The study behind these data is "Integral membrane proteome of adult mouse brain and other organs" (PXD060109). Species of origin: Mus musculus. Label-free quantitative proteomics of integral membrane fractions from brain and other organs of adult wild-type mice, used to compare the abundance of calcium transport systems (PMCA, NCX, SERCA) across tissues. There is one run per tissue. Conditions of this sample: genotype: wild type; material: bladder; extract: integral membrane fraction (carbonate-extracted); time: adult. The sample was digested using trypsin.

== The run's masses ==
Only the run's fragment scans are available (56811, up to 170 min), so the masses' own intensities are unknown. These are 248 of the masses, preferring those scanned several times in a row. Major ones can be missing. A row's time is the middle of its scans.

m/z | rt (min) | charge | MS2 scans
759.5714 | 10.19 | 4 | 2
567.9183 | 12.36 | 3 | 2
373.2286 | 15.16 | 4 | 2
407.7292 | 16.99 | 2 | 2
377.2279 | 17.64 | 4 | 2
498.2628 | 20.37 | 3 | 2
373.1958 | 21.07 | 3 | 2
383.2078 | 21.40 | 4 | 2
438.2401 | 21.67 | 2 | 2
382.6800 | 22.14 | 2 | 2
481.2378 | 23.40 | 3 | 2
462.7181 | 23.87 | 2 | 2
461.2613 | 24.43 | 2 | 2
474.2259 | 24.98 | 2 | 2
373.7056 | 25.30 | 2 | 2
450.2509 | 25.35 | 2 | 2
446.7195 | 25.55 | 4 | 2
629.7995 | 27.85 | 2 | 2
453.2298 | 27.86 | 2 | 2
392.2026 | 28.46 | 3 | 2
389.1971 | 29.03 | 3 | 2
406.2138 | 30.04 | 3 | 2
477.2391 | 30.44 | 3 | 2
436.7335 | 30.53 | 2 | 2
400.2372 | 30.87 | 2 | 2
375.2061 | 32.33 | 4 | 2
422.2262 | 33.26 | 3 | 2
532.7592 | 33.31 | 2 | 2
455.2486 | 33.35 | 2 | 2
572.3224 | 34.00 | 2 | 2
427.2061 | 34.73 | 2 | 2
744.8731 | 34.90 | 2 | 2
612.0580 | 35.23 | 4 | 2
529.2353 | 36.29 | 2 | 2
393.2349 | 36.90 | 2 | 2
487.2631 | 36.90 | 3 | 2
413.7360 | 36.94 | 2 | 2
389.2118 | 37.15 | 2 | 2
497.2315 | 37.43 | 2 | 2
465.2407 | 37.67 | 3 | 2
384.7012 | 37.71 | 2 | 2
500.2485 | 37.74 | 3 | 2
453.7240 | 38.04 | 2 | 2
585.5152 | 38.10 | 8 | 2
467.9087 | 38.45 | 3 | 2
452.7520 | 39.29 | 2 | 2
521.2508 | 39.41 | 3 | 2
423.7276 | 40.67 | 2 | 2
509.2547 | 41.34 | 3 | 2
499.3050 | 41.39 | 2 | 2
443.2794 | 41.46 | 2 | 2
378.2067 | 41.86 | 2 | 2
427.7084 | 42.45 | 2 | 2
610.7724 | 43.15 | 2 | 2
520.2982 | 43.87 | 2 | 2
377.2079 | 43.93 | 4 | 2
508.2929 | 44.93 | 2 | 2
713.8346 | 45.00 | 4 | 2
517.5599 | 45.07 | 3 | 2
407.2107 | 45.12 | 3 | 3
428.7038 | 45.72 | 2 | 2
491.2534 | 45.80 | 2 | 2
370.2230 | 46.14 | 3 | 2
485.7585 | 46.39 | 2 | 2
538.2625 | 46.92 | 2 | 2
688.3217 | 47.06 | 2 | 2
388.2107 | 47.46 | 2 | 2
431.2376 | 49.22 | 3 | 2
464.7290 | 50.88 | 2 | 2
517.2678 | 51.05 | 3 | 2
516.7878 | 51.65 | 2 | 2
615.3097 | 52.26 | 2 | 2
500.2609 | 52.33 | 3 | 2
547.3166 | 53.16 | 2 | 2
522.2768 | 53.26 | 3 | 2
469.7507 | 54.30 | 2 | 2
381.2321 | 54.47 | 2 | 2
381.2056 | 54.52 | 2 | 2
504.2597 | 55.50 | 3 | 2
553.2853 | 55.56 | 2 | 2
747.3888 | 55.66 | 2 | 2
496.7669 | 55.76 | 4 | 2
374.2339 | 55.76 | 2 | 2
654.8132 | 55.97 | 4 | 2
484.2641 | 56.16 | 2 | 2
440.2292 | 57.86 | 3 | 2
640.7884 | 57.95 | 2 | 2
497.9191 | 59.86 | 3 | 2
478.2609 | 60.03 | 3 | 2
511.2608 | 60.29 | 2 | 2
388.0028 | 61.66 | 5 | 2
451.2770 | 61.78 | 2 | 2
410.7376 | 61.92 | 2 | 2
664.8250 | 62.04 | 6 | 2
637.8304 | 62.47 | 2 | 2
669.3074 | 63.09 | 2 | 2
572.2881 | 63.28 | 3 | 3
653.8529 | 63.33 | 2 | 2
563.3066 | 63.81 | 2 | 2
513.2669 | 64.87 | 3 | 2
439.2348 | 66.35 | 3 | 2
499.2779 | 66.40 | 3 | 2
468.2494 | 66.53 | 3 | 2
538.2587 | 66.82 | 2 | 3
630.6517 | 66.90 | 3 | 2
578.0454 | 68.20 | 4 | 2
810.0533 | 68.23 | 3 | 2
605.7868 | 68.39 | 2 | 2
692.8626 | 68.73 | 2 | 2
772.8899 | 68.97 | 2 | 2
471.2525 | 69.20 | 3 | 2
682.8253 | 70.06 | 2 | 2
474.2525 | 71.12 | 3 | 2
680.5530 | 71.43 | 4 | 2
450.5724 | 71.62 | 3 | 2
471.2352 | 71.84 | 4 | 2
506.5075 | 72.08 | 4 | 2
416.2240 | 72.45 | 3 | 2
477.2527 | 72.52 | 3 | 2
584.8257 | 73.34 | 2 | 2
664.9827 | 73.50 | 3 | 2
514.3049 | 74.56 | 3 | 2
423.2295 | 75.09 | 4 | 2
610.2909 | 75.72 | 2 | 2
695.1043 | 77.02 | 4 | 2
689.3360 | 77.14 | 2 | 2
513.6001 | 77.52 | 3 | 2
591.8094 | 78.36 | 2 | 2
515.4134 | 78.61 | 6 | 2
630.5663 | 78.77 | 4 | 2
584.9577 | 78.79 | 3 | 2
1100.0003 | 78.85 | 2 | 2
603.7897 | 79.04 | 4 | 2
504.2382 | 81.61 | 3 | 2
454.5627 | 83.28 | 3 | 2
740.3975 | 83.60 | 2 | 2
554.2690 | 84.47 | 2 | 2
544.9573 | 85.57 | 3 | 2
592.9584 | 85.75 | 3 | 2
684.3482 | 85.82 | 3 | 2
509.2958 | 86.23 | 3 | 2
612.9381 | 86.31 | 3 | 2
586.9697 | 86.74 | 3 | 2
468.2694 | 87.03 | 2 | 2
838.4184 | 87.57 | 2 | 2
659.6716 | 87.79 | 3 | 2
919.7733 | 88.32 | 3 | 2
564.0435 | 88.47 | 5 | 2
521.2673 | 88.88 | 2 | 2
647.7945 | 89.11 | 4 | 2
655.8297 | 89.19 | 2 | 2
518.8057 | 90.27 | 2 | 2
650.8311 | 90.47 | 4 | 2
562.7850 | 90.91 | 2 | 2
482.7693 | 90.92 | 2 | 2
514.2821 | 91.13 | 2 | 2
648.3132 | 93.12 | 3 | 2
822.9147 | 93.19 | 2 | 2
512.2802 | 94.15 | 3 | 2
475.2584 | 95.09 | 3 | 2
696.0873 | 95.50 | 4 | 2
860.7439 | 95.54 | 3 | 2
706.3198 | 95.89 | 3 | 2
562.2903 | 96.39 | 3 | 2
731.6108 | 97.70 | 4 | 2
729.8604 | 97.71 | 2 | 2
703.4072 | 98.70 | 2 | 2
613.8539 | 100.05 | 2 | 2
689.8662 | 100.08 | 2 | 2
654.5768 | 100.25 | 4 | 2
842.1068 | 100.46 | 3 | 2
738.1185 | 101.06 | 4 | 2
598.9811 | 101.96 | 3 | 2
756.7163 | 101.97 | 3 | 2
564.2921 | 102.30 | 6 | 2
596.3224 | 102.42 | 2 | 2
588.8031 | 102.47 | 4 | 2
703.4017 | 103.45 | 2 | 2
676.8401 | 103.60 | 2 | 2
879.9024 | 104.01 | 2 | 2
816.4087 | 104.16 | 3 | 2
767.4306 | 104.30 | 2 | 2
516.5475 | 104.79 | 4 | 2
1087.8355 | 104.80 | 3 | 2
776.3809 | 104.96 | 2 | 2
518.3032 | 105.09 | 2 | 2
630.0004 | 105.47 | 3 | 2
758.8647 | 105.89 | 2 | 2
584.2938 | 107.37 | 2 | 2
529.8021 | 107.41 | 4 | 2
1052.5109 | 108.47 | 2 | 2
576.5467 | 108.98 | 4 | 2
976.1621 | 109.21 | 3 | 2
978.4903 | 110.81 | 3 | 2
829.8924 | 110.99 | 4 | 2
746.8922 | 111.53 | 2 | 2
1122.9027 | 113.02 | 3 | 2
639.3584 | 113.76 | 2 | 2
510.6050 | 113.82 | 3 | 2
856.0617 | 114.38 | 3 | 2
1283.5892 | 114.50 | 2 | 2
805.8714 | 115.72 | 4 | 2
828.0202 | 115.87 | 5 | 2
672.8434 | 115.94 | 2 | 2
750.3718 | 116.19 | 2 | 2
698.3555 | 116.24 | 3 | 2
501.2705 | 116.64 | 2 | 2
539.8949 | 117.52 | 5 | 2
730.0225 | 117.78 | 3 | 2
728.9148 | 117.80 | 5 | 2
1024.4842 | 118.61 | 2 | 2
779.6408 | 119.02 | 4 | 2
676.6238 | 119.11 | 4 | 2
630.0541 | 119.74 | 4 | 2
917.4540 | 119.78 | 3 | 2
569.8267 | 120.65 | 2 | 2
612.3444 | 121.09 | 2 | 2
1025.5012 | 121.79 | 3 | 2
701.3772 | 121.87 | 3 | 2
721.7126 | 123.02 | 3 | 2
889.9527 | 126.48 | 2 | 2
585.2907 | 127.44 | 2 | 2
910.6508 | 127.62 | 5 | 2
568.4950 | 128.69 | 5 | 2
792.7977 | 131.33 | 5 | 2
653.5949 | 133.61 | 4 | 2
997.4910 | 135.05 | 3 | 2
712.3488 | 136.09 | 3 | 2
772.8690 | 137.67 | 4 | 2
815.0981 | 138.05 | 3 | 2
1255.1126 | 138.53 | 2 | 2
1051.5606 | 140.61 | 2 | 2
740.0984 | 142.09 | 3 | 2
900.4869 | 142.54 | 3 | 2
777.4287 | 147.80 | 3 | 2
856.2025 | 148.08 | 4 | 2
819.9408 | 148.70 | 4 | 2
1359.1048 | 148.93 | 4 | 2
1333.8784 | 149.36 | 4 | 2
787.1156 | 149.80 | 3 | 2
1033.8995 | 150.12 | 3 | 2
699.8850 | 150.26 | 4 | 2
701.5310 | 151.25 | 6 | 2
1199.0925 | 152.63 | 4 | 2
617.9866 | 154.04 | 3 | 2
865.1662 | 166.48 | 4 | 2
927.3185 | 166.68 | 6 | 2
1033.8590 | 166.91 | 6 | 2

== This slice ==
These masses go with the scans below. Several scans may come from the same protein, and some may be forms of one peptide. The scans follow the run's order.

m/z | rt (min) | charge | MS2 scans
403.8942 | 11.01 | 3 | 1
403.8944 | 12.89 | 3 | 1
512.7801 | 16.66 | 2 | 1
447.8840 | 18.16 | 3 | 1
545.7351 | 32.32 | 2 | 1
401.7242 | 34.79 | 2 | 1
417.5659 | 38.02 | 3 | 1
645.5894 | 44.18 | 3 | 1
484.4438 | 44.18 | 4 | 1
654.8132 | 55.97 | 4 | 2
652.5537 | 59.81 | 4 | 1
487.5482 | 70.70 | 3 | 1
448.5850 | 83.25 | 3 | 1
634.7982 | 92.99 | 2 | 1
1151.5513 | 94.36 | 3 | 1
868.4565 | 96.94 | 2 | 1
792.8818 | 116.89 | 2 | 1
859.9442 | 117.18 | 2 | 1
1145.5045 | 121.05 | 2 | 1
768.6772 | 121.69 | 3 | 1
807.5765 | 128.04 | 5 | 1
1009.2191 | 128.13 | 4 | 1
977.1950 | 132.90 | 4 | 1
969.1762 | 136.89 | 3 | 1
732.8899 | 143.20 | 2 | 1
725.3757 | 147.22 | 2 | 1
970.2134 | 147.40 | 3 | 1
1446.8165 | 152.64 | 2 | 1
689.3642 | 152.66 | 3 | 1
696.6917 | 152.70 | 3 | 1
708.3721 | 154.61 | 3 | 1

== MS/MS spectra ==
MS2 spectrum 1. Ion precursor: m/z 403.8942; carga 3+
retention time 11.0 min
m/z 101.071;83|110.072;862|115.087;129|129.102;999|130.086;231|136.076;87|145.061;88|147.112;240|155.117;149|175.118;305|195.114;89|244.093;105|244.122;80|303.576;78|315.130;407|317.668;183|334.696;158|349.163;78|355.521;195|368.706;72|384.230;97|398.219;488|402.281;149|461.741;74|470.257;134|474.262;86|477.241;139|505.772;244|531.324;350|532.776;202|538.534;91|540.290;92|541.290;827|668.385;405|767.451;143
Peak annotations:
129.102,y1-H2O
110.072,imm. H
541.290,y9²⁺
398.219,precursor-NH3³⁺
315.130,internal AAD[Carbamidomethyl]
668.385,y5
531.324,y4
505.772,y8²⁺
147.112,y1
130.086,y1-NH3
532.776,y9-NH3²⁺
334.696,y5²⁺
402.281,y3
767.451,y6
470.257,y7²⁺
244.093,internal AD[Carbamidomethyl]
384.230,y6²⁺
461.741,y7-NH3²⁺
Top candidate: KAAD[Carbamidomethyl]VHEVRK, probability 90%

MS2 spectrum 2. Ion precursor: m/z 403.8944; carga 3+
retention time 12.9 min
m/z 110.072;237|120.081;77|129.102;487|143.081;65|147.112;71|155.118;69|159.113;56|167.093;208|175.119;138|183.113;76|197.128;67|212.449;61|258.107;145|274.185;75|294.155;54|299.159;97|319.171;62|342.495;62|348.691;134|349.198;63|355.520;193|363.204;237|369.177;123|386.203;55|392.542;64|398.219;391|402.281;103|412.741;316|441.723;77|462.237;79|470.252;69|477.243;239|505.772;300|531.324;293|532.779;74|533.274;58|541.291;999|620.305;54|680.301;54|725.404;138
Same precursor as scan 1, but 2 min later. A modification may sit on another residue here, which would move the fragments between the two sites. Shared peaks include scan 1's y1, y3, y4, y7²⁺, y8²⁺ and y9²⁺.
Peak annotations:
541.291,y9²⁺
129.102,y1-H2O
398.219,precursor-NH3³⁺
412.741,y6²⁺
505.772,y8²⁺
531.324,y4
110.072,imm. H
363.204,y5²⁺
258.107,internal AAD
725.404,y5
369.177,b4-NH3
402.281,y3
183.113,b2-NH3
532.779,y9-NH3²⁺
147.112,y1
470.252,y7²⁺
143.081,internal AA
386.203,b4
294.155,internal VH[Carbamidomethyl]
Top candidate: KAADVH[Carbamidomethyl]EVRK, probability 75% or other, probability 25%

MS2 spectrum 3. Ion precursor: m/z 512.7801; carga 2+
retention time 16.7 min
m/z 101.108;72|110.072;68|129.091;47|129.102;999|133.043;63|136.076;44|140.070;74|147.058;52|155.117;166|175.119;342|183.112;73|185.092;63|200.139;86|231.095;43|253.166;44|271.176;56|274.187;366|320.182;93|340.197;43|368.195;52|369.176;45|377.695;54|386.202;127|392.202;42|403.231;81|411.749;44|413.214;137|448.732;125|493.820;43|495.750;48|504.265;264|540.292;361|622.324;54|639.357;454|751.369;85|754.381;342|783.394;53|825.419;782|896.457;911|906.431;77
Against scan 1, the neutral mass is about 185.12 Da lighter. Shifted by that mass, divided by the ion's charge: that scan's y7²⁺ to 377.695 (y6²⁺ here), y8²⁺ to 413.214 (y7²⁺ here), y9²⁺ to 448.732 (y8²⁺ here).
Peak annotations:
896.457,y8
825.419,y7
639.357,y5
274.187,y2
540.292,y4
754.381,y6
175.119,y1
504.265,precursor-NH3²⁺
413.214,y7²⁺
386.202,b4
448.732,y8²⁺
320.182,y5²⁺
200.139,b2
751.369,b7
403.231,y3
183.112,b2-NH3
101.108,a1
110.072,imm. H
185.092,b4-NH3²⁺
271.176,b3
377.695,y6²⁺
622.324,b6
368.195,b4-H2O
369.176,b4-NH3
253.166,b3-H2O
Top candidate: KAADVHEVR, probability 99%

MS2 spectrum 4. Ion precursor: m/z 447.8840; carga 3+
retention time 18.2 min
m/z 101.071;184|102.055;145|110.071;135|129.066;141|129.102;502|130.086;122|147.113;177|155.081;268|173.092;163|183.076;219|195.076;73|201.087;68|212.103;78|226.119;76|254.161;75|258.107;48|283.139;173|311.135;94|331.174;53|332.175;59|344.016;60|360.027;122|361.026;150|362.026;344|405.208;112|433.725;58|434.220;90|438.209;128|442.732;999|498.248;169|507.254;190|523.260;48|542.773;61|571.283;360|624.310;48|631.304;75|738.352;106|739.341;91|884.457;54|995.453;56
Peak annotations:
442.732,y8²⁺
129.102,y1-H2O
571.283,y11²⁺
183.076,b2-H2O
507.254,y9²⁺
101.071,internal AG-CO
147.113,y1
498.248,y9-H2O²⁺
173.092,a2
102.055,a1
129.066,internal AG
130.086,y1-NH3
405.208,y4
311.135,b4-H2O
434.220,y8-NH3²⁺
254.161,internal PR
631.304,y6
201.087,b2
542.773,y10²⁺
433.725,y8-H2O²⁺
884.457,y8
624.310,internal PRPESG
258.107,b3
Top candidate: EAGAEPRPESGNK, probability 99%

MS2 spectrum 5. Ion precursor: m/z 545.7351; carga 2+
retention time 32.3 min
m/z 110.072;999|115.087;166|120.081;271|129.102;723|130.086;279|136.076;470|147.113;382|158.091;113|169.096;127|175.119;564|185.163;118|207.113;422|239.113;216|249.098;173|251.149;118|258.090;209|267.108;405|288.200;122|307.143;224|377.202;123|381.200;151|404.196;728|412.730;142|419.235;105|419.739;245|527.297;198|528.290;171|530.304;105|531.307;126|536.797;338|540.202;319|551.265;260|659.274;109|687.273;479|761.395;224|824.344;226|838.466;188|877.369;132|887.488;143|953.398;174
Peak annotations:
110.072,imm. H
404.196,y3
129.102,y1-H2O
687.273,b6
267.108,b2
147.113,y1
540.202,b5
130.086,y1-NH3
120.081,imm. F
551.265,y4
307.143,y2
239.113,a2
258.090,internal PC[Carbamidomethyl]
953.398,y8
249.098,b2-H2O
659.274,a6
Top candidate: HEASDFPC[Carbamidomethyl]K, probability 99%

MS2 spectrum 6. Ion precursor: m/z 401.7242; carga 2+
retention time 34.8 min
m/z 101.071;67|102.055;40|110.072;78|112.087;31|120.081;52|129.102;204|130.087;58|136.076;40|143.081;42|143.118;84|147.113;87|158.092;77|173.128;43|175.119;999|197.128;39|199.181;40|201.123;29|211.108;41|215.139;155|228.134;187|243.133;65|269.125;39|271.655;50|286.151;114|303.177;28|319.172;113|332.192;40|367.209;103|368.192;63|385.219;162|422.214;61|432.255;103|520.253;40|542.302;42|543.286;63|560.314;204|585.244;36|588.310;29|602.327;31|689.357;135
Peak annotations:
175.119,y1
560.314,y5
215.139,a2
689.357,y6
319.172,y3
432.255,y4
158.092,y1-NH3
101.071,imm. Q
243.133,b2
543.286,y5-NH3
271.655,y5-H2O²⁺
542.302,y5-H2O
102.055,imm. E
112.087,imm. R-NH3
Top candidate: LEQLGSR, probability 98%

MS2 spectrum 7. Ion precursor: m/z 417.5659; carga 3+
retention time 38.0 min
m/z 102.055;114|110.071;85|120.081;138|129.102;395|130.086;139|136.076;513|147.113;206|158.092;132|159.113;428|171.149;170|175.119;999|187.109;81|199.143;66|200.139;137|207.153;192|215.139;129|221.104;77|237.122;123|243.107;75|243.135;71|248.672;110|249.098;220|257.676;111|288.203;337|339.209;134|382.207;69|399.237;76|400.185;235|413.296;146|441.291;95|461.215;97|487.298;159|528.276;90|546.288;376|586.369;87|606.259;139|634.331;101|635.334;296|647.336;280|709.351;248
Peak annotations:
175.119,y1
136.076,imm. Y
546.288,y4
288.203,y2
709.351,y5
413.296,a4
158.092,y1-NH3
102.055,imm. E
441.291,b4
528.276,y4-H2O
399.237,y3-H2O
Top candidate: RKGVTYEELR, probability 99%

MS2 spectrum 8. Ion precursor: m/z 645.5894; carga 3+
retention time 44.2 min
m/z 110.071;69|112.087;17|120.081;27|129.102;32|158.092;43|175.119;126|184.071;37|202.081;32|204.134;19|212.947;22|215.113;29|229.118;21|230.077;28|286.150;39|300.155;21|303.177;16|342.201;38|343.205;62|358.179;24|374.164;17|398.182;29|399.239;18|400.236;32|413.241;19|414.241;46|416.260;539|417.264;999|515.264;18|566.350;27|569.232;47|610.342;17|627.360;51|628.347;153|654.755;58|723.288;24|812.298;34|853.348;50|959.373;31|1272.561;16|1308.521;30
Peak annotations:
110.071,imm. H
654.755,y11²⁺
853.348,y14²⁺
569.232,y14³⁺
812.298,y7
202.081,a2
129.102,y1-H2O
959.373,y8
1308.521,y11
230.077,b2
120.081,imm. F
723.288,y12²⁺
204.134,y2
Top candidate: NDPYHPDHFSC[Carbamidomethyl]SNC[Carbamidomethyl]GK, probability 90%

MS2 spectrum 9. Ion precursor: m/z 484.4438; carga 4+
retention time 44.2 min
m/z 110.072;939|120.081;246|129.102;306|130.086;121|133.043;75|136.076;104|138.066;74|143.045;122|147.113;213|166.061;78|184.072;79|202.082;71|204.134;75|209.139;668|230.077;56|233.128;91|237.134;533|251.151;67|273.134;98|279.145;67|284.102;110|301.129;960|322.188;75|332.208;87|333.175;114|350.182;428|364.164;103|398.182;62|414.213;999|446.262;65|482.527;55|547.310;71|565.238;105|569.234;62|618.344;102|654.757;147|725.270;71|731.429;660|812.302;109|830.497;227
Same neutral mass as scan 8, in a different charge state and at about the same time. The peaks in common include scan 8's b2, y2, y7, y11²⁺ and y14³⁺.
Peak annotations:
110.072,imm. H
129.102,y1-H2O
120.081,imm. F
147.113,y1
654.757,y11²⁺
130.086,y1-NH3
812.302,y7
565.238,y5
136.076,imm. Y
364.164,y3
133.043,imm. C(cam)
204.134,y2
725.270,y6
202.082,a2
398.182,internal PYH
569.234,y14³⁺
230.077,b2
482.527,y12³⁺
Top candidate: NDPYHPDHFSC[Carbamidomethyl]SNC[Carbamidomethyl]GK, probability 99%
Looks chimeric with: HVLATLGEK, 2+, precursor 484.28. Ions: b2 237.134, y3 333.175, y4 446.262, y5 547.310, y6 618.344, y7 731.429, y8 830.497

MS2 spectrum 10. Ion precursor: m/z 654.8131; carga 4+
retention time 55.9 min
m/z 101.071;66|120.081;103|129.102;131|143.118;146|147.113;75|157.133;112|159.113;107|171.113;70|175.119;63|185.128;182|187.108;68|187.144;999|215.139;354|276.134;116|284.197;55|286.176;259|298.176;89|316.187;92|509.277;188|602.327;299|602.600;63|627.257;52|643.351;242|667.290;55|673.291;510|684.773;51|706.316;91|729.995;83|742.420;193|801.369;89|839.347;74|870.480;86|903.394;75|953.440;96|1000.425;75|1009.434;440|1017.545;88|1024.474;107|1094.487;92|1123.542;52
Peak annotations:
187.144,a2
673.291,y19³⁺
1009.434,y19²⁺
215.139,b2
286.176,internal TIA
185.128,internal IA
143.118,internal AV-CO
129.102,y1-H2O
157.133,internal IA-CO
316.187,b3
1094.487,y21²⁺
706.316,y20³⁺
801.369,y23³⁺
298.176,b3-H2O
729.995,y21³⁺
1000.425,y19-H2O²⁺
903.394,y17²⁺
147.113,y1
839.347,y16²⁺
171.113,internal AV
602.600,y17³⁺
284.197,internal IAV
627.257,y12²⁺
684.773,y13²⁺
Top candidate: TITIAVPDKATHDGSSC[Carbamidomethyl]GDDRNSAK, probability 90%

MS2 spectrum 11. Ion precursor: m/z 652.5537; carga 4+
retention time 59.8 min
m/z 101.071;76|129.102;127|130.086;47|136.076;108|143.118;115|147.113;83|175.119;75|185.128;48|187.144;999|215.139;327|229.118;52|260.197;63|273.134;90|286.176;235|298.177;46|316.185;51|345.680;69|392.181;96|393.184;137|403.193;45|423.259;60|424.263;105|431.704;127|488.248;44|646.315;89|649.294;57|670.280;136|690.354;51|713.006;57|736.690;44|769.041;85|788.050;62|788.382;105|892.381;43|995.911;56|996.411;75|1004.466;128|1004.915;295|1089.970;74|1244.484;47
Peak annotations:
187.144,a2
215.139,b2
1004.915,y19²⁺
286.176,internal TIA
670.280,y19³⁺
431.704,y8²⁺
129.102,y1-H2O
147.113,y1
996.411,y19-NH3²⁺
1089.970,y21²⁺
345.680,y6²⁺
995.911,y19-H2O²⁺
690.354,y6
316.185,b3
185.128,internal IA
130.086,y1-NH3
1244.484,y12
298.177,b3-H2O
403.193,y7²⁺
Top candidate: TITIAVPDKATHDGSSC[Trioxidation]GDDRNSAK, probability 35% or other, probability 65%

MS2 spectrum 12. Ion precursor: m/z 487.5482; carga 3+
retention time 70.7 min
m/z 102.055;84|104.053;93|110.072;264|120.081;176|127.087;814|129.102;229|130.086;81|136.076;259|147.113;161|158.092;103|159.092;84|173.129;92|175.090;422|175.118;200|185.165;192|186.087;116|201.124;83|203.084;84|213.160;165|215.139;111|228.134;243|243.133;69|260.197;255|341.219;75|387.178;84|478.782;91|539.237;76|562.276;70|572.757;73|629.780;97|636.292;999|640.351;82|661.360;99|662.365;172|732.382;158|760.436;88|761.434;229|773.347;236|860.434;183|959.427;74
Peak annotations:
636.292,y5
175.090,a2
110.072,imm. H
773.347,y6
175.118,y1
120.081,imm. F
186.087,internal NA
158.092,y1-NH3
629.780,y10²⁺
104.053,imm. M
387.178,y6²⁺
159.092,imm. W
203.084,b2
539.237,y4
959.427,y7
572.757,y9²⁺
Top candidate: AMNANWHPGC[Carbamidomethyl]FR, probability 99%

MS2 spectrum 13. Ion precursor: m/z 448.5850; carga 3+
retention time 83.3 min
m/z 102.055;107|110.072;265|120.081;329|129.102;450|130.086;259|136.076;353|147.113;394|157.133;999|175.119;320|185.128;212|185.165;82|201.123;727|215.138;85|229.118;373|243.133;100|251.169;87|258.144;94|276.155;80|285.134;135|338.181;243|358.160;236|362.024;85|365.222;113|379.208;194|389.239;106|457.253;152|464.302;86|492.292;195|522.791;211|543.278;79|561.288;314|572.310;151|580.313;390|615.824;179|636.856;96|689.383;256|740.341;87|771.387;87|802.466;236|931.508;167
Peak annotations:
157.133,a2
201.123,internal LD-CO
129.102,y1-H2O
147.113,y1
580.313,y10²⁺
229.118,internal LD
561.288,y5
130.086,y1-NH3
689.383,y6
358.160,internal DLE
802.466,y7
185.128,b2
931.508,y8
457.253,y8-H2O²⁺
102.055,imm. E
389.239,y3
243.133,internal LE
636.856,y11²⁺
258.144,y2-H2O
215.138,internal LE-CO
276.155,y2
543.278,y5-H2O
Top candidate: ALDLELKGDIEK, probability 99%

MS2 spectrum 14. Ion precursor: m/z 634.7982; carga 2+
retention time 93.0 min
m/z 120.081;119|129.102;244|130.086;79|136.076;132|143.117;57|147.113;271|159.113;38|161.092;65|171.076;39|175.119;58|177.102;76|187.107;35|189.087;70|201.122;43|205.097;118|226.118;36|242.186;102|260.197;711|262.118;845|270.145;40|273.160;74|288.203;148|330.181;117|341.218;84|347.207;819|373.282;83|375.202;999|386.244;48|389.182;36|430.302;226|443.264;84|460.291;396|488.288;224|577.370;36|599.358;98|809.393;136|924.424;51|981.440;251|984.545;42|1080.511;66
Peak annotations:
981.440,y8
288.203,y2
809.393,y6
136.076,imm. Y
189.087,b2
1080.511,y9
161.092,a2
175.119,y1
924.424,y7
270.145,b3-H2O
171.076,b2-H2O
Top candidate: TSVGDGYWDLR, probability 90%

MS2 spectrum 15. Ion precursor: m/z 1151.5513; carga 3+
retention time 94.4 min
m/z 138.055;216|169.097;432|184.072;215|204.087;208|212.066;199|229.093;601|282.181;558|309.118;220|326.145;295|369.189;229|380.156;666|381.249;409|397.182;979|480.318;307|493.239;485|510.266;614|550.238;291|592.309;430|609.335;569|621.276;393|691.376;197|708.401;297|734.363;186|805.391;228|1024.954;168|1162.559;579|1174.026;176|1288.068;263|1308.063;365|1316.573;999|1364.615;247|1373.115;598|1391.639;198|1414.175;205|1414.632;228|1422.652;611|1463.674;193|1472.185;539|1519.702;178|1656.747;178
Peak annotations:
1316.573,y24²⁺
397.182,b4
380.156,b4-NH3
510.266,b5
1422.652,y26²⁺
229.093,b2
1373.115,y25²⁺
1162.559,y11
609.335,b6
282.181,internal PAI
1472.185,y27²⁺
493.239,b5-NH3
169.097,internal PA
592.309,b6-NH3
381.249,internal PAIV
621.276,y5
1308.063,y24-NH3²⁺
480.318,internal PAIVV
708.401,b7
326.145,b3
550.238,y4
1288.068,y23²⁺
1364.615,y25-NH3²⁺
369.189,a4
805.391,y7
309.118,b3-NH3
212.066,b2-NH3
1391.639,y13
691.376,b7-NH3
1463.674,y27-NH3²⁺
734.363,y6
1519.702,y14
1656.747,y15
1174.026,y21²⁺
1024.954,y18²⁺
Top candidate: NNPAIVVIGNNGQINYDHQNDGATQALASC[Carbamidomethyl]QR, probability 99%

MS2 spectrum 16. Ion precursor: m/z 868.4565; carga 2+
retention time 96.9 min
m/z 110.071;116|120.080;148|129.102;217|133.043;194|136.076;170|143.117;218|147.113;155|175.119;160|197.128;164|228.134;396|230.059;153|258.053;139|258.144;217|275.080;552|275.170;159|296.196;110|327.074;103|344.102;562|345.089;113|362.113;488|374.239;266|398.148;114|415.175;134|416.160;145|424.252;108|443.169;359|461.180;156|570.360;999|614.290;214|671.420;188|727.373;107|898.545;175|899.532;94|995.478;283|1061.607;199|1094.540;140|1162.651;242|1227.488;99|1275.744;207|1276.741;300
Peak annotations:
570.360,y5
344.102,b3-H2O
275.080,b2
362.113,b3
228.134,internal NL
443.169,b4-H2O
1276.741,y11 13C
374.239,y3
1162.651,y10
129.102,y1-H2O
258.144,y2-NH3
1275.744,y11
1061.607,y9
133.043,a1
671.420,y6
898.545,y8
136.076,imm. Y
197.128,internal PV
275.170,y2
461.180,b4
147.113,y1
258.053,b2-NH3
345.089,b3-NH3
296.196,internal PVV
424.252,internal PVVQ
Top candidate: C[Carbamidomethyl]NSVLTYNLTPVVQK, probability 99%

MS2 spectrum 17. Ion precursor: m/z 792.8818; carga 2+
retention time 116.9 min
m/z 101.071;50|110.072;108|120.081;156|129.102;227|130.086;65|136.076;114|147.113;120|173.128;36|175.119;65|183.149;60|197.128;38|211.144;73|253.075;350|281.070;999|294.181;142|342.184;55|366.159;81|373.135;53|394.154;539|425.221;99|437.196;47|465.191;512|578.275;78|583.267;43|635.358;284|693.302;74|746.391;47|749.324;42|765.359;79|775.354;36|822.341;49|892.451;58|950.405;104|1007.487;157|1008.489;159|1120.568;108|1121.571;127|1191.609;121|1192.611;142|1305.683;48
Peak annotations:
281.070,b2
394.154,b3
465.191,b4
253.075,a2
635.358,y5
129.102,y1-H2O
1008.489,y8 13C
1007.487,y8
120.081,imm. F
1192.611,y10 13C
294.181,y2
1121.571,y9 13C
1191.609,y10
147.113,y1
1120.568,y9
110.072,imm. H
950.405,b8
425.221,y3
366.159,a3
578.275,b5
693.302,b6
211.144,internal PL
130.086,y1-NH3
183.149,internal PL-CO
892.451,y7
342.184,internal PLM
373.135,internal DEQ
101.071,imm. Q
822.341,b7
746.391,y6-NH3
437.196,a4
Top candidate: C[Pyro-carbamidomethyl]HLAIDEQPLMFK, probability 75% or other, probability 25%

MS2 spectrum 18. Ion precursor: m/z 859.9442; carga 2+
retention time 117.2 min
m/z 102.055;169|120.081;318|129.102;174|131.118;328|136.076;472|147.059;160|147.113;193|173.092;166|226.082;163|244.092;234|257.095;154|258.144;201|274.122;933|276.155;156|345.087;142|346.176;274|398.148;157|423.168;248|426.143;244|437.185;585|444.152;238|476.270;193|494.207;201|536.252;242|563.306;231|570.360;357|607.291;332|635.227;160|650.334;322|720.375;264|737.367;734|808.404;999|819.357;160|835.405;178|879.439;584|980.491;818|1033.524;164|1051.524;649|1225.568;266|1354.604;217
Peak annotations:
136.076,imm. Y
570.360,y5
426.143,b4-H2O
444.152,b4
258.144,y2-NH3
147.113,y1
129.102,y1-H2O
345.087,b3
Top candidate: C[Carbamidomethyl]N[Ammonia-loss]SVLTYNLTPVVQK, probability 40% or other, probability 60%

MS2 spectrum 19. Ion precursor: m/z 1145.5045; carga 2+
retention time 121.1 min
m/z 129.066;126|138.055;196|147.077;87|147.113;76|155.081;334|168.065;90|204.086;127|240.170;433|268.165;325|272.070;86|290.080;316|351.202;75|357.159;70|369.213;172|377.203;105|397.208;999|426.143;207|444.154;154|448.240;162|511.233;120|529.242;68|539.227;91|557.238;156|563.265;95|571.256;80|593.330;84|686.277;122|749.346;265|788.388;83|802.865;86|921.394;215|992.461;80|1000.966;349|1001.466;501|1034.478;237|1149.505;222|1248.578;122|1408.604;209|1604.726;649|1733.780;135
Peak annotations:
397.208,internal PGIE
1604.726,y14
1001.466,y18²⁺ 13C
1000.966,y18²⁺
155.081,internal PG
268.165,internal PGI
290.080,b2
749.346,y6
1034.478,y9
1149.505,y10
921.394,y8
1408.604,y12
426.143,b4-H2O
448.240,y4
557.238,b5
444.154,b4
1733.780,y15
1248.578,y11
686.277,b6
377.203,y3
563.265,y5
539.227,b5-H2O
272.070,b2-H2O
802.865,y14²⁺
593.330,internal PGIEPV
992.461,y18-NH3²⁺
571.256,internal PVC[Carbamidomethyl]VD
147.113,y1
357.159,internal PVC[Carbamidomethyl]
529.242,a5
Top candidate: EC[Carbamidomethyl]PGIEPVC[Carbamidomethyl]VDLGDWDATEK, probability 99%

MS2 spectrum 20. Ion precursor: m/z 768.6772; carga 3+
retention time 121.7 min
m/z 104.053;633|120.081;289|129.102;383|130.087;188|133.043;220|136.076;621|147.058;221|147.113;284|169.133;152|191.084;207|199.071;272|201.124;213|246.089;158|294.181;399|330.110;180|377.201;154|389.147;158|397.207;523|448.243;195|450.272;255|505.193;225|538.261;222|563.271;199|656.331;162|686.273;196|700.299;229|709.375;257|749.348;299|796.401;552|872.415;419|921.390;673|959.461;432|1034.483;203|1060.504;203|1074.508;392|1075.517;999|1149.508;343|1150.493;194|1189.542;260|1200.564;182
Peak annotations:
921.390,y8
397.207,internal PGIE
129.102,y1-H2O
1149.508,y10
749.348,y6
147.113,y1
700.299,b6
133.043,imm. C(cam)
1034.483,y9
563.271,y5
448.243,y4
130.087,y1-NH3
377.201,y3
Top candidate: E[Methyl]C[Carbamidomethyl]PGIEPVC[Carbamidomethyl]VDLGDWDATEK, probability 45% or EC[Carbamidomethyl]PGIE[Methyl]PVC[Carbamidomethyl]VDLGDWDATEK, probability 45% or other, probability 10%
The peaks do not settle the modification site.

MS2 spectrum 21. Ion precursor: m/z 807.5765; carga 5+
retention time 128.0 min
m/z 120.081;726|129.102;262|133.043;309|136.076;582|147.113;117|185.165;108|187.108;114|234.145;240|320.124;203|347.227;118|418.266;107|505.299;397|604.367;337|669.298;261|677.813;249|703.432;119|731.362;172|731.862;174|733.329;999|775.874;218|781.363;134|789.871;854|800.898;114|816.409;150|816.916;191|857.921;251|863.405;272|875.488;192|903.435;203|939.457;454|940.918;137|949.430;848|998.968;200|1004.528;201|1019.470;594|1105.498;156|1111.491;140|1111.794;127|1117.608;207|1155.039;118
Peak annotations:
733.329,b12²⁺
789.871,b13²⁺
949.430,b16²⁺
120.081,imm. F
1019.470,y18²⁺
136.076,imm. Y
939.457,y17²⁺
505.299,y5
604.367,y6
133.043,imm. C(cam)
863.405,b14²⁺
129.102,y1-H2O
669.298,b11²⁺
857.921,y16²⁺
234.145,y2
1117.608,y11
320.124,internal FGD
1004.528,y10
998.968,b17²⁺
875.488,y9
940.918,b16-NH3²⁺
781.363,b13-NH3²⁺
703.432,y7
1155.039,y21²⁺
347.227,y3
147.113,y1
800.898,y15²⁺
187.108,internal VS
418.266,y4
Top candidate: KGLAYC[Carbamidomethyl]ETHYNQLFGDVC[Carbamidomethyl]YNC[Carbamidomethyl]SHVIEGDVVSALSK, probability 99%

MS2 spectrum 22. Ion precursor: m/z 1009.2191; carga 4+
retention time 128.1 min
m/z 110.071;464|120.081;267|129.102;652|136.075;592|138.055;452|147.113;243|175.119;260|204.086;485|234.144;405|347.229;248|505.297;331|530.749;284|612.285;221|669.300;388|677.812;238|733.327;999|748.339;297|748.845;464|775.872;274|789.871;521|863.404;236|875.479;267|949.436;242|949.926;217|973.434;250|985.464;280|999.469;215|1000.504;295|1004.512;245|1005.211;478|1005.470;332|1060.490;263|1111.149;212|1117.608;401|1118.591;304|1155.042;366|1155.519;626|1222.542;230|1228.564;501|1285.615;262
The same neutral mass as scan 21, in a different charge state and at about the same time. Shared peaks include scan 21's y1, y2, y3, y5, y9, y10, y11 and y21²⁺.
Peak annotations:
733.327,b12²⁺
129.102,y1-H2O
136.075,imm. Y
789.871,b13²⁺
1228.564,y22²⁺
110.071,imm. H
234.144,y2
1117.608,y11
669.300,b11²⁺
1155.042,y21²⁺
505.297,y5
530.749,b9²⁺
875.479,y9
120.081,imm. F
1060.490,b9
347.229,y3
1004.512,y10
147.113,y1
949.436,b16²⁺
863.404,b14²⁺
612.285,b10²⁺
1111.149,b28³⁺
Top candidate: KGLAYC[Carbamidomethyl]ETHYNQLFGDVC[Carbamidomethyl]YNC[Carbamidomethyl]SHVIEGDVVSALSK, probability 90%

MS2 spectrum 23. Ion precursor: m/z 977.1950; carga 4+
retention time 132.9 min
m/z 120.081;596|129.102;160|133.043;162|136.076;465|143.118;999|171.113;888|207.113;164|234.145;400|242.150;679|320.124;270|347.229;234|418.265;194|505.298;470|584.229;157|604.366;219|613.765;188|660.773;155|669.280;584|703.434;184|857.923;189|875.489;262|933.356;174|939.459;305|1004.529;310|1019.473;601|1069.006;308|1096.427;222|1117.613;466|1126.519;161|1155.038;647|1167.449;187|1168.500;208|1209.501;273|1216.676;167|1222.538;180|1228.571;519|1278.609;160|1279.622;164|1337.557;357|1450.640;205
Compared with scan 21, the neutral mass is about 128.10 Da lighter. The peaks in common include that scan's y7, y9, y10, y11, y16²⁺, y17²⁺, y18²⁺ and y21²⁺. Shifted by that mass, divided by the ion's charge: that scan's b12²⁺ to 669.280 (b11²⁺ here).
Peak annotations:
143.118,a2
171.113,b2
242.150,b3
1155.038,y21²⁺
1019.473,y18²⁺
120.081,imm. F
669.280,b11²⁺
1228.571,y22²⁺
505.298,y5
1117.613,y11
136.076,imm. Y
234.145,y2
1337.557,b11
1004.529,y10
1069.006,y19²⁺
939.459,y17²⁺
1209.501,b10
320.124,internal FGD
875.489,y9
347.229,y3
604.366,y6
1450.640,b12
418.265,y4
857.923,y16²⁺
703.434,y7
1216.676,y12
133.043,imm. C(cam)
1126.519,y20²⁺
129.102,y1-H2O
660.773,b11-NH3²⁺
Top candidate: GLAYC[Carbamidomethyl]ETHYNQLFGDVC[Carbamidomethyl]YNC[Carbamidomethyl]SHVIEGDVVSALSK, probability 99%

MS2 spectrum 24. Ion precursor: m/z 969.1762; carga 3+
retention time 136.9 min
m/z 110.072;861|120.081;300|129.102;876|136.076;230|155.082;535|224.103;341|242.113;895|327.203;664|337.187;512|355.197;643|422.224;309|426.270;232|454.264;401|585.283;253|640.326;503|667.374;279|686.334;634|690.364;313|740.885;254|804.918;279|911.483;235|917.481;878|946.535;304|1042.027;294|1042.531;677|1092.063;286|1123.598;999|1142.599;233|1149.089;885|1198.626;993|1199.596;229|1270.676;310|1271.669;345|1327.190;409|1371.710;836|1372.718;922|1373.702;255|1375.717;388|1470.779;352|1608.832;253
Peak annotations:
1123.598,y10
1372.718,y12 13C
242.113,internal PGS
129.102,a2
110.072,imm. H
1371.710,y12
1042.531,y19²⁺ 13C
327.203,internal IVN
355.197,internal PGSI
686.334,y6
454.264,internal PGSIV
1470.779,y13
1271.669,y11 13C
224.103,internal PGS-H2O
1270.676,y11
422.224,y4
120.081,imm. F
1042.027,y19²⁺
585.283,y5
426.270,internal IVNV
136.076,imm. Y
Top candidate: GVPGSIVNVSSMVAHVTFPNLITYSSTK, probability 90%

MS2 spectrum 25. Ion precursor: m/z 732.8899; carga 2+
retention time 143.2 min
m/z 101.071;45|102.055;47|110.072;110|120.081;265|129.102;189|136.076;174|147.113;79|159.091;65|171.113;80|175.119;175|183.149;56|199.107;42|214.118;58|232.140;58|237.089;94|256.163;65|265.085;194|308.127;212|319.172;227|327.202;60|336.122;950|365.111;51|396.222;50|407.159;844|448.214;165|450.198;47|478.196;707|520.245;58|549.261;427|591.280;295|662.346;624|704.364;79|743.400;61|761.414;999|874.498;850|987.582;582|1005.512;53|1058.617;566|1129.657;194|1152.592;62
Peak annotations:
761.414,y7
336.122,b3
874.498,y8
407.159,b4
478.196,b5
662.346,y6
987.582,y9
1058.617,y10
549.261,y5
591.280,b6
319.172,y3
308.127,a3
1129.657,y11
265.085,b2
175.119,y1
448.214,y4
237.089,a2
704.364,b7
256.163,internal LAA
743.400,y7-H2O
327.202,internal LAAA
232.140,y2
214.118,internal AAA
102.055,imm. E
450.198,a5
Top candidate: C[Trioxidation]LAAALIVLTESGR, probability 85% or other, probability 15%

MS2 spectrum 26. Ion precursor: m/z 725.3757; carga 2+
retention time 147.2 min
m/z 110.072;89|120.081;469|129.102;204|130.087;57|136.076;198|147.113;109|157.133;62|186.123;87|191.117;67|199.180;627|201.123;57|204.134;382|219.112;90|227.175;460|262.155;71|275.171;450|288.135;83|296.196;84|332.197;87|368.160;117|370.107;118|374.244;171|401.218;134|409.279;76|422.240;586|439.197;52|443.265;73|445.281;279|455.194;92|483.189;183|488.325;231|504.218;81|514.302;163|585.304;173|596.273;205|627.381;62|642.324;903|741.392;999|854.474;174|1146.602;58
Peak annotations:
741.392,y7
642.324,y6
199.180,a2
422.240,y4
120.081,imm. F
227.175,b2
275.171,y3
204.134,y2
445.281,b4
596.273,b5
129.102,y1-H2O
136.076,imm. Y
483.189,internal LFAC[Trioxidation]
854.474,y8
585.304,y5
374.244,b3
370.107,internal FAC[Trioxidation]
368.160,internal GYF
147.113,y1
219.112,internal FA
332.197,internal LFA
186.123,y2-H2O
191.117,internal FA-CO
130.087,y1-NH3
439.197,internal GYFA
Top candidate: LLFAC[Trioxidation]IVGYFAGK, probability 90%

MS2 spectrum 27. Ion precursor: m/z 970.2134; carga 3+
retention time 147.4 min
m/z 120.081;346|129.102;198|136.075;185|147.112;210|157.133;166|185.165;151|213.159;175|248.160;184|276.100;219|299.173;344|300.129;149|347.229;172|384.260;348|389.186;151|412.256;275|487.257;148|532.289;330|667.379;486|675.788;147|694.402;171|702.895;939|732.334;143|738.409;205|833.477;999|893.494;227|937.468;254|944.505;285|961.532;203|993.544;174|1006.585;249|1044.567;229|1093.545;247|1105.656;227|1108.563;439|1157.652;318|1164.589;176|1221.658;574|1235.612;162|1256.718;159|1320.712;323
Peak annotations:
833.477,y7
1221.658,y10
1108.563,y9
384.260,a5
120.081,imm. F
299.173,b4
1320.712,y11
1157.652,y10-CH4SO
944.505,y8-NH3
412.256,b5
1006.585,b11
1044.567,y9-CH4SO
893.494,b10
1105.656,b12
276.100,internal M[Oxidation]Q
147.112,y1
961.532,y8
129.102,y1-H2O
248.160,y2
213.159,internal LV
347.229,y3
157.133,a2
1256.718,y11-CH4SO
389.186,internal IM[Oxidation]Q
185.165,internal LV-CO
300.129,internal NNA
487.257,internal PFLE
Top candidate: ALGGIGPVDLLVNNAALVIM[Oxidation]QPFLEVTK, probability 90%

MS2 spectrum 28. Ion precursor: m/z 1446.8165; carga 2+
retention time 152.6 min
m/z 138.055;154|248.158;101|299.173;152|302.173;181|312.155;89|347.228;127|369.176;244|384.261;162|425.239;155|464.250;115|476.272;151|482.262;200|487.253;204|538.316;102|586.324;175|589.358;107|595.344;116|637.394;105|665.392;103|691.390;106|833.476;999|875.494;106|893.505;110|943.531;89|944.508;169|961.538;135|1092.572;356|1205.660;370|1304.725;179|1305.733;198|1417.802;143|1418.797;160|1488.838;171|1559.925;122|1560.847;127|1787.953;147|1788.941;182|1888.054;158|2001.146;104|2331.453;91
Compared with scan 27, this peptide measures about 16.00 Da lighter. Shared peaks include scan 27's b4, b10, y2, y3, y7 and y8. Shifted by that mass: that scan's y9 to 1092.572, y10 to 1205.660, y11 to 1304.725.
Peak annotations:
833.476,y7
1205.660,y10
1092.572,y9
369.176,internal GPVD
487.253,internal PFLE
1305.733,y11 13C
1304.725,y11
586.324,internal PFLEV
1488.838,y13
944.508,y8-NH3
1418.797,y12 13C
425.239,internal PVDL
299.173,b4
476.272,y4
1787.953,y16
1417.802,y12
961.538,y8
347.228,y3
893.505,b10
589.358,y5
875.494,b10-H2O
637.394,internal PVDLLV
665.392,b8
248.158,y2
312.155,internal PVD
943.531,y8-H2O
Top candidate: ALGGIGPVDLLVNNAALVIMQPFLEVTK, probability 99%

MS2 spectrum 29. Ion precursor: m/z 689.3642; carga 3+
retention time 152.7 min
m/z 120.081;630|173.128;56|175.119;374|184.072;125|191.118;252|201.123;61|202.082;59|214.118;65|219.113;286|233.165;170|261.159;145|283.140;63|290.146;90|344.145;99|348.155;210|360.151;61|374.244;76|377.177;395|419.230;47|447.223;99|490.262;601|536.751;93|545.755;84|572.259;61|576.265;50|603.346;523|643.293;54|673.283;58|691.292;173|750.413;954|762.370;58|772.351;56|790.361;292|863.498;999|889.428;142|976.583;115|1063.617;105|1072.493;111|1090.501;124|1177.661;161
Peak annotations:
863.498,y7
750.413,y6
120.081,imm. F
490.262,y4
603.346,y5
377.177,y3
175.119,y1
790.361,b7
219.113,b2
191.118,a2
348.155,b3
691.292,b6
233.165,internal LF-CO
1177.661,y10
261.159,internal LF
889.428,b8
184.072,internal NS-H2O
1090.501,b10
976.583,y8
1072.493,b10-H2O
1063.617,y9
344.145,internal VED
447.223,b4
290.146,y2
374.244,internal ILF
214.118,internal VN
360.151,y3-NH3
201.123,internal SI
202.082,internal NS
673.283,b6-H2O
762.370,a7
173.128,internal SI-CO
772.351,b7-H2O
576.265,b5
419.230,a4
Top candidate: FAEVEDVVNSILFLLSDR, probability 99%

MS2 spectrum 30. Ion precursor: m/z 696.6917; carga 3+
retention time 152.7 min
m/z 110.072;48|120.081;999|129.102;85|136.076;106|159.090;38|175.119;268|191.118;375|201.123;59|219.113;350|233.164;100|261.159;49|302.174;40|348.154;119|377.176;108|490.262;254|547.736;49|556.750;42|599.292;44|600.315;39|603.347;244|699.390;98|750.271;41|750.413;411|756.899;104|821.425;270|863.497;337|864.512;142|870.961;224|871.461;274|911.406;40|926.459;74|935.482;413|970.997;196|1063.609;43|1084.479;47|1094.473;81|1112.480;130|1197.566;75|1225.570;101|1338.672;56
Against scan 29, the neutral mass is about 21.98 Da heavier. Recurring here: scan 29's b3, y1, y3, y4, y5, y6, y7 and y9. Shifted by that mass: scan 29's b8 to 911.406, b10 to 1112.480.
Peak annotations:
120.081,imm. F
935.482,y16²⁺
750.413,y6
191.118,a2
219.113,b2
863.497,y7
871.461,y15²⁺ 13C
821.425,y14²⁺
175.119,y1
490.262,y4
603.347,y5
870.961,y15²⁺
970.997,y17²⁺
1112.480,b10
348.154,b3
377.176,y3
756.899,y13²⁺
1225.570,b11
233.164,internal LF-CO
1094.473,b10-H2O
201.123,internal SI
1338.672,b12
261.159,internal LF
1063.609,y9
911.406,b8
302.174,y5²⁺
Top candidate: FAEVEDVVNSILFLLSDR and a sodium ion in place of a proton (+21.982 Da), position not fixed by the fragments, probability 90%

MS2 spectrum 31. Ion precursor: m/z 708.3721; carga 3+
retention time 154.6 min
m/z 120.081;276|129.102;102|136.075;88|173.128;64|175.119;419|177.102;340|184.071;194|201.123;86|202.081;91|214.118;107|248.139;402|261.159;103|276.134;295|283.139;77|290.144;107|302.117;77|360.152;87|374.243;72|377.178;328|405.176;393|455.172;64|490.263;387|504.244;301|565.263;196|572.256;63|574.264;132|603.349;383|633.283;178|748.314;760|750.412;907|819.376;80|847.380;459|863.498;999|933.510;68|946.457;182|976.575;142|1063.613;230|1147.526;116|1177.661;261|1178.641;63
Against scan 29, the neutral mass is about 57.02 Da heavier. Recurring here: scan 29's y3, y4, y5, y6, y7, y8, y9 and y10. Moved by the same mass: that scan's b2 to 276.134, b3 to 405.176, b4 to 504.244, b5 to 633.283, b6 to 748.314.
Peak annotations:
863.498,y7
750.412,y6
748.314,b6
847.380,b7
175.119,y1
248.139,a2
405.176,b3
490.263,y4
603.349,y5
177.102,a1
377.178,y3
504.244,b4
276.134,b2
120.081,imm. F
1177.661,y10
1063.613,y9
184.071,internal NS-H2O
946.457,b8
633.283,b5
976.575,y8
1147.526,b10
290.144,y2
214.118,internal VN
261.159,internal LF
202.081,internal NS
360.152,y3-NH3
201.123,internal SI
374.243,internal ILF
173.128,internal SI-CO
Top candidate: [Carbamidomethyl]-FAEVEDVVNSILFLLSDR, probability 75% or other, probability 25%

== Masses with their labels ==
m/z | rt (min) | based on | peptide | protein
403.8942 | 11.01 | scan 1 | KAAD[Carbamidomethyl]VHEVRK | Pkm
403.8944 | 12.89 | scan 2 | KAADVH[Carbamidomethyl]EVRK (uncertain) | Pkm, if the peptide is right
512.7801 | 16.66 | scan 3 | KAADVHEVR | Pkm
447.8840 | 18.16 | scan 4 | EAGAEPRPESGNK | Alg9
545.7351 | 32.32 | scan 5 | HEASDFPC[Carbamidomethyl]K | Ptpn1
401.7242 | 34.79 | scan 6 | LEQLGSR | Alg9
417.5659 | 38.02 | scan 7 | RKGVTYEELR | Ociad1
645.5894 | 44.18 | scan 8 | NDPYHPDHFSC[Carbamidomethyl]SNC[Carbamidomethyl]GK | Lims2
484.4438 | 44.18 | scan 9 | NDPYHPDHFSC[Carbamidomethyl]SNC[Carbamidomethyl]GK | Lims2
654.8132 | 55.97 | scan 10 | TITIAVPDKATHDGSSC[Carbamidomethyl]GDDRNSAK | Lamp2
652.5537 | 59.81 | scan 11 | TITIAVPDKATHDGSSC[Trioxidation]GDDRNSAK (only a guess) | Lamp2, if the peptide is right
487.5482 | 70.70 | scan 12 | AMNANWHPGC[Carbamidomethyl]FR | Lims2
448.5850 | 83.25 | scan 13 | ALDLELKGDIEK | Anxa1
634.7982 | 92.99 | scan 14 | TSVGDGYWDLR | Dgat1
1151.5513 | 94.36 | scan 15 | NNPAIVVIGNNGQINYDHQNDGATQALASC[Carbamidomethyl]QR | Lman1
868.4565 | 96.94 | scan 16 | C[Carbamidomethyl]NSVLTYNLTPVVQK | Lamp2
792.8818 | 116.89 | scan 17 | C[Pyro-carbamidomethyl]HLAIDEQPLMFK (uncertain) | Lims2, if the peptide is right
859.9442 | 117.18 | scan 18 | C[Carbamidomethyl]N[Ammonia-loss]SVLTYNLTPVVQK (only a guess) | Lamp2, if the peptide is right
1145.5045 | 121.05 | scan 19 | EC[Carbamidomethyl]PGIEPVC[Carbamidomethyl]VDLGDWDATEK | Cbr2
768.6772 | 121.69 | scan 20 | E[Methyl]C[Carbamidomethyl]PGIEPVC[Carbamidomethyl]VDLGDWDATEK (site uncertain) | Cbr2
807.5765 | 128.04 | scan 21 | KGLAYC[Carbamidomethyl]ETHYNQLFGDVC[Carbamidomethyl]YNC[Carbamidomethyl]SHVIEGDVVSALSK | Lims2
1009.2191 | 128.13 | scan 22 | KGLAYC[Carbamidomethyl]ETHYNQLFGDVC[Carbamidomethyl]YNC[Carbamidomethyl]SHVIEGDVVSALSK | Lims2
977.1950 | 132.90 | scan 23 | GLAYC[Carbamidomethyl]ETHYNQLFGDVC[Carbamidomethyl]YNC[Carbamidomethyl]SHVIEGDVVSALSK | Lims2
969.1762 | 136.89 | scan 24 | GVPGSIVNVSSMVAHVTFPNLITYSSTK | Cbr2
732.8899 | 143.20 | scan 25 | C[Trioxidation]LAAALIVLTESGR | a variant or close relative of Pkm
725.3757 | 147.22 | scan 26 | LLFAC[Trioxidation]IVGYFAGK | Ociad1
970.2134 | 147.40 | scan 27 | ALGGIGPVDLLVNNAALVIM[Oxidation]QPFLEVTK | Cbr2
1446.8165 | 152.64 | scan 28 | ALGGIGPVDLLVNNAALVIMQPFLEVTK | Cbr2
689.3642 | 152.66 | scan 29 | FAEVEDVVNSILFLLSDR | Cbr2
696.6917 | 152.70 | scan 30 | FAEVEDVVNSILFLLSDR with a sodium ion in place of a proton (+21.982 Da); the site is not settled | Cbr2
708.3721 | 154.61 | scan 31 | [Carbamidomethyl]-FAEVEDVVNSILFLLSDR (uncertain) | Cbr2, if the peptide is right

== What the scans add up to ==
- Scans 1, 3 and 25: 3 peptides of Pyruvate kinase PKM (Pkm, P52480) or of its close relatives. Scan 2 may belong here too.
- Scans 4 and 6: 2 peptides of Alpha-1,2-mannosyltransferase ALG9 (Alg9, Q8VDI9). These scans cover residues 30-49 of its 611 residues.
- Scans 7 and 26: 2 peptides of OCIA domain-containing protein 1 (Ociad1, Q9CRD0). These scans cover residues 79-91 and 196-205 of its 247 residues.
- Scans 8, 9, 12, 21, 22 and 23: 4 peptides of LIM and senescent cell antigen-like-containing domain protein 2 (Lims2, Q91XD2). These scans cover residues 90-101, 156-171 and 240-274 of its 341 residues. Scan 17 may belong here too.
- Scans 10 and 16: 2 peptides of Lysosome-associated membrane glycoprotein 2 (Lamp2, P17047). These scans cover residues 59-83 and 149-163 of its 415 residues. Scans 11 and 18 may belong here too.
- Scans 19, 20, 24, 27, 28, 29 and 30: 4 peptides of Carbonyl reductase [NADPH] 2 (Cbr2, P08074). These scans cover residues 50-97, 126-153 and 209-226 of its 244 residues. Scan 31 may belong here too.